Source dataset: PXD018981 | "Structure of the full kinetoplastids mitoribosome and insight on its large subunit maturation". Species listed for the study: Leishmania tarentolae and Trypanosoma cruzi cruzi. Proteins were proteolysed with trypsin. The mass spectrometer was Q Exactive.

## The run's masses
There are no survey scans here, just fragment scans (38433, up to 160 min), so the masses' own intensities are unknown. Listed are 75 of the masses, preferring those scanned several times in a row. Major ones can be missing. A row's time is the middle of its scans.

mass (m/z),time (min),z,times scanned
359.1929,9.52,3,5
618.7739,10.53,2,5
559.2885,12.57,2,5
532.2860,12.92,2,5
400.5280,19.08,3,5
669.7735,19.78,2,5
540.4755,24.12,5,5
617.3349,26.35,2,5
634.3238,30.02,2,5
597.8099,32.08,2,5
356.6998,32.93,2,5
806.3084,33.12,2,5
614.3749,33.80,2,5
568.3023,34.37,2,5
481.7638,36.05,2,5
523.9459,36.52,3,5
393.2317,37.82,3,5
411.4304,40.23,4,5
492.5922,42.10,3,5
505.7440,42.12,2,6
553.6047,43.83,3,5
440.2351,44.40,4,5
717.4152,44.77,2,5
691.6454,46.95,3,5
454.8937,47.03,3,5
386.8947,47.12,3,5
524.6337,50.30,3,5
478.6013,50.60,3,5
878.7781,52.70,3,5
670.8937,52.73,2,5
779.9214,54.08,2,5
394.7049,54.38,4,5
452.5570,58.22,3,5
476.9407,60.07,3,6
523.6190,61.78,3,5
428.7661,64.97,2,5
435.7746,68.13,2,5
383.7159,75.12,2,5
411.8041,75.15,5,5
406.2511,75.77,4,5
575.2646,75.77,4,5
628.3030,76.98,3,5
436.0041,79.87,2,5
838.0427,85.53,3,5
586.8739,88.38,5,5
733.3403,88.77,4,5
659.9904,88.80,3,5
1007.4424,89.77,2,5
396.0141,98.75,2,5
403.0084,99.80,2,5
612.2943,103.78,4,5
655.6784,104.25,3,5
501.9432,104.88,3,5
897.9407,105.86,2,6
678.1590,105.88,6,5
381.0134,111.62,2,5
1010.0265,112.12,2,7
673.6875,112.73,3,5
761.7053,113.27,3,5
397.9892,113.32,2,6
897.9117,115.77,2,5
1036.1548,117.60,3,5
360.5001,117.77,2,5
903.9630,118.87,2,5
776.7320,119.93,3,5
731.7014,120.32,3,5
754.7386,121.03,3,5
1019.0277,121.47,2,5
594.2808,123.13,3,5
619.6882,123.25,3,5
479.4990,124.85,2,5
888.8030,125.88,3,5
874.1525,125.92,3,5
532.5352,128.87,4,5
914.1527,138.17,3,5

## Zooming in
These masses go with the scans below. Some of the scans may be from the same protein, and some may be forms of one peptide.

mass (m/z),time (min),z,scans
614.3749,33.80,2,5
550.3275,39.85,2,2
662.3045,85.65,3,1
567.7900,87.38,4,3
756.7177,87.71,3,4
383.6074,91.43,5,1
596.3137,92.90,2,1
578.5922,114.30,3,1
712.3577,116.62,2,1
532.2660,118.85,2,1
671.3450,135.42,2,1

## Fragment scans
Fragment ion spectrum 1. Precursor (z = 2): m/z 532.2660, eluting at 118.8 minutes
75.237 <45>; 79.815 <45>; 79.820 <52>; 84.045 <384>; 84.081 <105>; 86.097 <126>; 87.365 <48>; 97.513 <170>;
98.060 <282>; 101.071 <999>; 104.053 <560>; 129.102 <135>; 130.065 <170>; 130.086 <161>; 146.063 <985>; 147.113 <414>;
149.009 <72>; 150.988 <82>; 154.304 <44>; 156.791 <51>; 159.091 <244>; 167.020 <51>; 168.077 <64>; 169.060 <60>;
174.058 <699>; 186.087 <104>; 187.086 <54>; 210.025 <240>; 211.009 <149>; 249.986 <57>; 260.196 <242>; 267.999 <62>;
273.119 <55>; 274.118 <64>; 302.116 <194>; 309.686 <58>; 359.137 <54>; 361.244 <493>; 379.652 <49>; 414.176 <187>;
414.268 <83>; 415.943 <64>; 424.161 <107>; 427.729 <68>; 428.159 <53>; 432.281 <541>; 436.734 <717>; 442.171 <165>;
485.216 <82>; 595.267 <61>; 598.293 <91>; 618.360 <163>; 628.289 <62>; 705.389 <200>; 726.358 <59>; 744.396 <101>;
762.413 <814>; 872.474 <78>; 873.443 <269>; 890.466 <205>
Interpretation: [+42.0106]-MQGSWATLK
Match confidence: 0.99
From: Letm1 RBD domain-containing protein (C4B63_43g160, A0A2V2V793, Trypanosoma cruzi)
Assignments:
ion	m/z
y1	147.113
y2	260.196
y3	361.244
y4	432.281
y5	618.360
y5++	309.686
y6	705.389
y7	762.413
y8	890.466
b1	174.058
b2	302.116
b3	359.137
y1-H2O	129.102
y1-NH3	130.086
y4-H2O	414.268
y7-H2O	744.396
y8-NH3	873.443
y8-H2O++	436.734
b4-H2O	428.159
a1	146.063
a2	274.118
internal QG	186.087
internal QGS	273.119
Q-NH3 immonium	84.045
K-NH3 immonium	84.081
L/I immonium	86.097
Q immonium	101.071
M immonium	104.053
W immonium	159.091

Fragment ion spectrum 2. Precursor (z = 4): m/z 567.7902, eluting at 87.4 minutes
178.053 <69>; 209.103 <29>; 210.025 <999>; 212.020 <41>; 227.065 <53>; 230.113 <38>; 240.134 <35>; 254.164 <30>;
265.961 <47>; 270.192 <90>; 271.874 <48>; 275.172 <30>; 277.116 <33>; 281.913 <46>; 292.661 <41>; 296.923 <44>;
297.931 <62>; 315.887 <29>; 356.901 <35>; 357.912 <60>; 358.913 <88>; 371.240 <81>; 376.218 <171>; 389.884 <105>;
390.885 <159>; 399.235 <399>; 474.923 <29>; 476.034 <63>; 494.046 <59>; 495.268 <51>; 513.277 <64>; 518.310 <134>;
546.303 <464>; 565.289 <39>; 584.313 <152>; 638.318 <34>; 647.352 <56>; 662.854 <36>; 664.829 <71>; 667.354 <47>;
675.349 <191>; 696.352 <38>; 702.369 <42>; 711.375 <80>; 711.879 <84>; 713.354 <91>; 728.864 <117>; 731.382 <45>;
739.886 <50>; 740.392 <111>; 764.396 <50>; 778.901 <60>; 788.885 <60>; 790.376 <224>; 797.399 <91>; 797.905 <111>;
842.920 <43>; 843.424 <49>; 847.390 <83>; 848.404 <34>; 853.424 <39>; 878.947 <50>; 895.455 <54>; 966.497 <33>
Interpretation: RLEFEN[+0.9840]GPLRDQVEAHTQK
Match confidence: 0.99
From: Letm1 RBD domain-containing protein (C4B63_43g160, A0A2V2V793, Trypanosoma cruzi)
Assignments:
ion	m/z
y2	275.172
y3	376.218
y4	513.277
y5	584.313
y5++	292.661
y6	713.354
y11++	662.854
y12++	711.375
y13++	739.886
y14++	797.399
b2	270.192
b3	399.235
b4	546.303
b5	675.349
b6	790.376
b7	847.390
b11++	664.829
b12++	728.864
b14++	842.920
y4-H2O	495.268
y12-H2O++	702.369
y13-NH3++	731.382
y14-NH3++	788.885
y15-NH3++	853.424
a3	371.240
a4	518.310
a5	647.352
internal AH	209.103
internal TQ	230.113
internal EF	277.116
y12++ iso1	711.879
y14++ iso1	797.905
b14++ iso1	843.424

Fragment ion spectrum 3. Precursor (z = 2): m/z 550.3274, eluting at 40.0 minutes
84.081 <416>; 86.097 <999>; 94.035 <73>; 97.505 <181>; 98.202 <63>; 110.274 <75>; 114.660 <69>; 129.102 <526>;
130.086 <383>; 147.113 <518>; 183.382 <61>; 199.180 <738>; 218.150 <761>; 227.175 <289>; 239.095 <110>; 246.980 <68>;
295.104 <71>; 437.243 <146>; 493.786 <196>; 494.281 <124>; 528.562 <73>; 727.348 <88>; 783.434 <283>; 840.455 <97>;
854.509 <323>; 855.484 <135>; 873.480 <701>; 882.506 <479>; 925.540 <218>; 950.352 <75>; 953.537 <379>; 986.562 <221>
Interpretation: LLAEREAVAK
Match confidence: 0.99
From: Letm1 RBD domain-containing protein (C4B63_43g160, A0A2V2V793, Trypanosoma cruzi)
Assignments:
ion	m/z
y1	147.113
y2	218.150
y8	873.480
y8++	437.243
y9	986.562
y9++	493.786
b2	227.175
b7	783.434
b8	882.506
b9	953.537
y1-H2O	129.102
y1-NH3	130.086
a2	199.180
a8	854.509
a9	925.540
K-NH3 immonium	84.081
L/I immonium	86.097

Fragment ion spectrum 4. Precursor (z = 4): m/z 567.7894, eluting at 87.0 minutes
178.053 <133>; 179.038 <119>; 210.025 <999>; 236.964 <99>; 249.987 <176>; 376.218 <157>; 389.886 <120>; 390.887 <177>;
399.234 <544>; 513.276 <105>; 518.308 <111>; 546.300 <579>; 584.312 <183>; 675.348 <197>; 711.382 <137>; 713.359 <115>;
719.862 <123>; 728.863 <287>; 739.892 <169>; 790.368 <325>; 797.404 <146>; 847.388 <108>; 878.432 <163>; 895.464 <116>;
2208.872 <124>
Same precursor as scan 2 and at about the same time. Shared peaks include that scan's b12++, y3, y4, y5, y6, y12++, y13++ and y14++.
Interpretation: RLEFEN[+0.9840]GPLRDQVEAHTQK
Match confidence: 0.99
From: Letm1 RBD domain-containing protein (C4B63_43g160, A0A2V2V793, Trypanosoma cruzi)
Assignments:
ion	m/z
y3	376.218
y4	513.276
y5	584.312
y6	713.359
y12++	711.382
y13++	739.892
y14++	797.404
b3	399.234
b4	546.300
b5	675.348
b6	790.368
b7	847.388
b12++	728.863
b15++	878.432
b12-H2O++	719.862
a4	518.308

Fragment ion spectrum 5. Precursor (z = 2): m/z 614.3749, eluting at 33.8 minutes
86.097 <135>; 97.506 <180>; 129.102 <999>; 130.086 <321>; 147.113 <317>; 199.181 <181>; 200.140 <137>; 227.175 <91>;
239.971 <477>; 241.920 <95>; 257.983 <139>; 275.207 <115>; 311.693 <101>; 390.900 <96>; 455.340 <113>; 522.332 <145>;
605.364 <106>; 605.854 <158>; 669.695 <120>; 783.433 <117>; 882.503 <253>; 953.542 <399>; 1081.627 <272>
Against scan 3, the neutral mass is about 128.10 Da heavier. The peaks in common include scan 3's b2, b7, b8, b9 and y1.
Interpretation: LLAEREAVAKK
Match confidence: 0.99
From: Letm1 RBD domain-containing protein (C4B63_43g160, A0A2V2V793, Trypanosoma cruzi)
Assignments:
ion	m/z
y1	147.113
y2	275.207
b2	227.175
b7	783.433
b8	882.503
b9	953.542
b10	1081.627
y1-H2O	129.102
y1-NH3	130.086
a2	199.181
prec-H2O++	605.364
internal AK	200.140
L/I immonium	86.097

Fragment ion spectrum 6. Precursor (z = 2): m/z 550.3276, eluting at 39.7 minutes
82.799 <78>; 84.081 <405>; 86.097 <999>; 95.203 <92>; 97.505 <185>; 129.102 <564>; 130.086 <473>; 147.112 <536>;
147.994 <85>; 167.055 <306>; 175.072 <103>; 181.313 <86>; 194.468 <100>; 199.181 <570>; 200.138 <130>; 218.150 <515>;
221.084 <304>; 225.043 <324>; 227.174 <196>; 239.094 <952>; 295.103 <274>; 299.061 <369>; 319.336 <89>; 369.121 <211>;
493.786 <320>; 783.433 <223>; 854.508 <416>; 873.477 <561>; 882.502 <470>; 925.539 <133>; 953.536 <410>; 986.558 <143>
Same precursor as scan 3 and at about the same time. Shared peaks include scan 3's b7, b8, b9, y1, y2, y8, y9 and y9++.
Interpretation: LLAEREAVAK
Match confidence: 0.99
From: Letm1 RBD domain-containing protein (C4B63_43g160, A0A2V2V793, Trypanosoma cruzi)
Assignments:
ion	m/z
y1	147.112
y2	218.150
y8	873.477
y9	986.558
y9++	493.786
b2	227.174
b7	783.433
b8	882.502
b9	953.536
y1-H2O	129.102
y1-NH3	130.086
y2-H2O	200.138
a2	199.181
a8	854.508
a9	925.539
K-NH3 immonium	84.081
L/I immonium	86.097

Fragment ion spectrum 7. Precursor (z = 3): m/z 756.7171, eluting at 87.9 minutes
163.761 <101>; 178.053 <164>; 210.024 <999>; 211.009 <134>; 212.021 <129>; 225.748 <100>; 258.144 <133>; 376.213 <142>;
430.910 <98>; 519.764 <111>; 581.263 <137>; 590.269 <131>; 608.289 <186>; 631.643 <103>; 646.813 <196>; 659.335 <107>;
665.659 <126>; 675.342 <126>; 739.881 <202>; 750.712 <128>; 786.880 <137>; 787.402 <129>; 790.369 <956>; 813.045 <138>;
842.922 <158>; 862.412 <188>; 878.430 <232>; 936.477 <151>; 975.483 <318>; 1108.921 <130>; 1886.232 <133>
Same neutral mass as scan 4, at another charge. Shared peaks include scan 4's b5, b6, b15++, y3 and y13++.
Interpretation: RLEFEN[+0.9840]GPLRDQVEAHTQK
Match confidence: 0.90
From: Letm1 RBD domain-containing protein (C4B63_43g160, A0A2V2V793, Trypanosoma cruzi)
Assignments:
ion	m/z
y3	376.213
y13++	739.881
b5	675.342
b6	790.369
b14++	842.922
b15++	878.430
y2-NH3	258.144
prec-H2O+++	750.712

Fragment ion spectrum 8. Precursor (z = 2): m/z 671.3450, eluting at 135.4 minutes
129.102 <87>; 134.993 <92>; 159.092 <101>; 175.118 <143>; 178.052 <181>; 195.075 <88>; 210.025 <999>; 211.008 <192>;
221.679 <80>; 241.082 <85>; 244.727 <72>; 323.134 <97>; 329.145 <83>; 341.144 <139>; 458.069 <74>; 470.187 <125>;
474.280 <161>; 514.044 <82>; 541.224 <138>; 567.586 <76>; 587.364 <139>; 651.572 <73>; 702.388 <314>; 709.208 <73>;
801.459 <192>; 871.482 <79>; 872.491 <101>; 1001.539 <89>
Interpretation: [-17.0265]-QTQEAVDIWLR
Match confidence: 0.99
From: Letm1 RBD domain-containing protein (C4B63_43g160, A0A2V2V793, Trypanosoma cruzi)
Assignments:
ion	m/z
y1	175.118
y3	474.280
y4	587.364
y5	702.388
y6	801.459
y7	872.491
y8	1001.539
b3	341.144
b4	470.187
b5	541.224
b2-H2O	195.075
b3-H2O	323.134
internal QEA	329.145
W immonium	159.092

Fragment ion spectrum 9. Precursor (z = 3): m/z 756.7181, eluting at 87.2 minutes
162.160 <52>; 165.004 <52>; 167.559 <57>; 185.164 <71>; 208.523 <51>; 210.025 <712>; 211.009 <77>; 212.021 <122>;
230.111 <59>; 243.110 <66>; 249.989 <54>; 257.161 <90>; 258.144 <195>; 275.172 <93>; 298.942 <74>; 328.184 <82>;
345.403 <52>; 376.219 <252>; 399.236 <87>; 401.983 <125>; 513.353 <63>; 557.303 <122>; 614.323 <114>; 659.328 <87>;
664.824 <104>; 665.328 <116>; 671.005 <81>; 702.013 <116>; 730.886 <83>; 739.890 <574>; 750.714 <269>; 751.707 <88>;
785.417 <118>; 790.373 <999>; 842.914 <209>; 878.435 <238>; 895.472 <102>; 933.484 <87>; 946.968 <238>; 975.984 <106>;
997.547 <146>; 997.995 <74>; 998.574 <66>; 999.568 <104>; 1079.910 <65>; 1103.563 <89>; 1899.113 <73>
Same neutral mass as scan 2, in a different charge state and at about the same time. The peaks in common include that scan's b3, b6, b11++, b14++, y2, y3 and y13++.
Interpretation: RLEFEN[+0.9840]GPLRDQVEAHTQK
Match confidence: 0.90
From: Letm1 RBD domain-containing protein (C4B63_43g160, A0A2V2V793, Trypanosoma cruzi)
Assignments:
ion	m/z
y2	275.172
y3	376.219
y13++	739.890
b3	399.236
b6	790.373
b11++	664.824
b14++	842.914
b15++	878.435
b16++	946.968
y2-H2O	257.161
y2-NH3	258.144
y13-H2O++	730.886
prec-H2O+++	750.714
internal TQ	230.111
b11++ iso1	665.328

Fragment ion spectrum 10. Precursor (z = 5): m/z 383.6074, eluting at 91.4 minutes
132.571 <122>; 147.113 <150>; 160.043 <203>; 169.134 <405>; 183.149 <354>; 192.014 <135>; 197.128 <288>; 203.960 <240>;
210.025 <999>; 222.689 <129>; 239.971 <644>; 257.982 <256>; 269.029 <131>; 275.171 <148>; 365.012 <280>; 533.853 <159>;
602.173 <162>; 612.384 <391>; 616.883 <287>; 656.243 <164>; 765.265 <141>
Interpretation: no reliable match

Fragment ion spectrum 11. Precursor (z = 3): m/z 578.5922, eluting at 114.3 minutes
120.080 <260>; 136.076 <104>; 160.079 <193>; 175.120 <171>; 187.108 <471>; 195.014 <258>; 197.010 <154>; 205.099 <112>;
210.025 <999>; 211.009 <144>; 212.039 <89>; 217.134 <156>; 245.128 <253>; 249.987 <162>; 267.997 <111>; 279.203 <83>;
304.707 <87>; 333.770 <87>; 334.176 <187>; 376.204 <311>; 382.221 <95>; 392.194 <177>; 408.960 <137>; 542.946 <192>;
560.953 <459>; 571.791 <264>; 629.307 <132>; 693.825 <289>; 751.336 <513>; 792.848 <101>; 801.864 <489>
Interpretation: MTDEDLYDYAWRR
Match confidence: 0.99
From: Letm1 RBD domain-containing protein (C4B63_43g160, A0A2V2V793, Trypanosoma cruzi)
Assignments:
ion	m/z
y1	175.120
y5++	376.204
y8++	571.791
y9++	629.307
y10++	693.825
y11++	751.336
y12++	801.864
a2	205.099
Y immonium	136.076

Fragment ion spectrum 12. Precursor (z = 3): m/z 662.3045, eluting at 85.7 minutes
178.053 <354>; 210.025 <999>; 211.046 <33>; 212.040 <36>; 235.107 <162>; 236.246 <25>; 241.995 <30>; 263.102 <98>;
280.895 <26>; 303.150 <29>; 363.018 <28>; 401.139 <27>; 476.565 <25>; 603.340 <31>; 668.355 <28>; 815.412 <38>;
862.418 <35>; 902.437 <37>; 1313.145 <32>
Interpretation: DFVEQSETFSPDYHKR
Match confidence: 0.85
Other possibilities: another sequence or form (confidence 0.15)
From: Letm1 RBD domain-containing protein (C4B63_43g160, A0A2V2V793, Trypanosoma cruzi)
Assignments:
ion	m/z
y4	603.340
y6	815.412
y7	902.437
b2	263.102
a2	235.107

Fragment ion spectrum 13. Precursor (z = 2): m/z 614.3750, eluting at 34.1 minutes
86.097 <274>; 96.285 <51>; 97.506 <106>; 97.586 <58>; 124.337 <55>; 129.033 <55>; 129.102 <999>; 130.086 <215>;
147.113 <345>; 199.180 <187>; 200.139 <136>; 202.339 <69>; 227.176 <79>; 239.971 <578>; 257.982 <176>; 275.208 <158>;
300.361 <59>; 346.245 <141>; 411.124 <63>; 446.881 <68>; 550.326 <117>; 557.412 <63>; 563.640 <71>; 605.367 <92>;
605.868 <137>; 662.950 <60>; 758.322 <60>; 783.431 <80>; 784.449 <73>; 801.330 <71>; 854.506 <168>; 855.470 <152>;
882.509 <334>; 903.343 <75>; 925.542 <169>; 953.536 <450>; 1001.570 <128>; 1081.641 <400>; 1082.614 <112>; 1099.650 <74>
The same precursor as scan 5 and at about the same time. The peaks in common include scan 5's b2, b7, b8, b9, b10, y1 and y2.
Interpretation: LLAEREAVAKK
Match confidence: 0.99
From: Letm1 RBD domain-containing protein (C4B63_43g160, A0A2V2V793, Trypanosoma cruzi)
Assignments:
ion	m/z
y1	147.113
y2	275.208
y3	346.245
y9	1001.570
b2	227.176
b7	783.431
b8	882.509
b9	953.536
b10	1081.641
y1-H2O	129.102
y1-NH3	130.086
a2	199.180
a8	854.506
a9	925.542
prec-H2O++	605.367
prec-NH3++	605.868
internal AK	200.139
L/I immonium	86.097

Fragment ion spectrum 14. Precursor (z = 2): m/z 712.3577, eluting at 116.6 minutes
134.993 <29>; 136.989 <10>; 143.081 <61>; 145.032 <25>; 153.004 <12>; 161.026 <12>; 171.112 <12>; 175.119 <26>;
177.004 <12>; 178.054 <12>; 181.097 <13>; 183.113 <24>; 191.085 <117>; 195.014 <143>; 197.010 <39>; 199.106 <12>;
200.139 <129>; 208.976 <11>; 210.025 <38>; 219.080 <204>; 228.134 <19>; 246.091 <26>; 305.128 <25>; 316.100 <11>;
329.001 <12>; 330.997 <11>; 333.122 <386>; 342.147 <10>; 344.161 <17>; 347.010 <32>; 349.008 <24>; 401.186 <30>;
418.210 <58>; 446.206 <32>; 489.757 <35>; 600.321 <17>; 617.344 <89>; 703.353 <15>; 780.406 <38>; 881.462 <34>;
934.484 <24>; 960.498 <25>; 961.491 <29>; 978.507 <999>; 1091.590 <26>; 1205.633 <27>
Interpretation: SMNIPTYPMLTR
Match confidence: 0.99
From: Letm1 RBD domain-containing protein (C4B63_43g160, A0A2V2V793, Trypanosoma cruzi)
Assignments:
ion	m/z
y1	175.119
y5	617.344
y6	780.406
y7	881.462
y8	978.507
y8++	489.757
y9	1091.590
y10	1205.633
b2	219.080
b3	333.122
b4	446.206
y5-NH3	600.321
y8-H2O	960.498
b3-NH3	316.100
a2	191.085
a3	305.128
a4	418.210
prec-H2O++	703.353
internal PT-CO	171.112
internal PT-H2O	181.097
internal PT	199.106
internal NI-CO	200.139
internal NI	228.134
internal MN	246.091

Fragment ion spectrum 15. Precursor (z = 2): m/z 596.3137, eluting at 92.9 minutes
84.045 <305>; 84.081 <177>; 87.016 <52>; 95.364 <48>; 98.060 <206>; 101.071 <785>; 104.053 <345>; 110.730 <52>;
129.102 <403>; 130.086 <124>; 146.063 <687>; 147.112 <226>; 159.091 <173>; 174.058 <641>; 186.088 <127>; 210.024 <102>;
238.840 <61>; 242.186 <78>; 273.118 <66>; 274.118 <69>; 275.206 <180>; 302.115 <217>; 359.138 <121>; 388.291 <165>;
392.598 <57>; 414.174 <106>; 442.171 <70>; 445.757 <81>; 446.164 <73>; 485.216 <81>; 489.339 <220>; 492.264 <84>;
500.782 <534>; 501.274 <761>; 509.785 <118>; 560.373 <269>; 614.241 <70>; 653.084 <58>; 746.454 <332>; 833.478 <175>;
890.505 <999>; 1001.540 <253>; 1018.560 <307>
Compared with scan 1, the neutral mass is about 128.10 Da heavier. Shared peaks include that scan's b1, b2, b3 and y1. Shifted by that mass: that scan's y2 to 388.291 (y3 here), y3 to 489.339 (y4 here), y4 to 560.373 (y5 here), y5 to 746.454 (y6 here), y6 to 833.478 (y7 here).
Interpretation: [+42.0106]-MQGSWATLKK
Match confidence: 0.99
From: Letm1 RBD domain-containing protein (C4B63_43g160, A0A2V2V793, Trypanosoma cruzi)
Assignments:
ion	m/z
y1	147.112
y2	275.206
y3	388.291
y4	489.339
y5	560.373
y6	746.454
y7	833.478
y8	890.505
y8++	445.757
y9	1018.560
y9++	509.785
b1	174.058
b2	302.115
b3	359.138
b4	446.164
y1-H2O	129.102
y1-NH3	130.086
y9-NH3	1001.540
y9-H2O++	500.782
y9-NH3++	501.274
b5-H2O	614.241
a1	146.063
a2	274.118
internal QG	186.088
internal LK	242.186
internal QGS	273.118
Q-NH3 immonium	84.045
K-NH3 immonium	84.081
Q immonium	101.071
M immonium	104.053
W immonium	159.091

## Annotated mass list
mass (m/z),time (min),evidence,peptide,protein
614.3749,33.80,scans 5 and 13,LLAEREAVAKK,Letm1 RBD domain-containing protein (A0A2V2V793)
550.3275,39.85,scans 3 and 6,LLAEREAVAK,Letm1 RBD domain-containing protein (A0A2V2V793)
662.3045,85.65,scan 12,DFVEQSETFSPDYHKR,Letm1 RBD domain-containing protein (A0A2V2V793)
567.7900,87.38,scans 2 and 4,RLEFEN[+0.9840]GPLRDQVEAHTQK,Letm1 RBD domain-containing protein (A0A2V2V793)
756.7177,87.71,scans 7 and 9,RLEFEN[+0.9840]GPLRDQVEAHTQK,Letm1 RBD domain-containing protein (A0A2V2V793)
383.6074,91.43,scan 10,not assigned,-
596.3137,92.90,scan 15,[+42.0106]-MQGSWATLKK,Letm1 RBD domain-containing protein (A0A2V2V793)
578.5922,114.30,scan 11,MTDEDLYDYAWRR,Letm1 RBD domain-containing protein (A0A2V2V793)
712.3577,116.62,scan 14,SMNIPTYPMLTR,Letm1 RBD domain-containing protein (A0A2V2V793)
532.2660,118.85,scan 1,[+42.0106]-MQGSWATLK,Letm1 RBD domain-containing protein (A0A2V2V793)
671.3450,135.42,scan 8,[-17.0265]-QTQEAVDIWLR,Letm1 RBD domain-containing protein (A0A2V2V793)

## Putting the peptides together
- Scans 1, 2, 3, 4, 5, 6, 7, 8, 9, 11, 12, 13, 14 and 15: 9 peptides of Letm1 RBD domain-containing protein (C4B63_43g160, A0A2V2V793, Trypanosoma cruzi). These scans cover residues 1-10, 25-35, 47-62, 221-232, 262-274 and 355-384 of its 395 residues.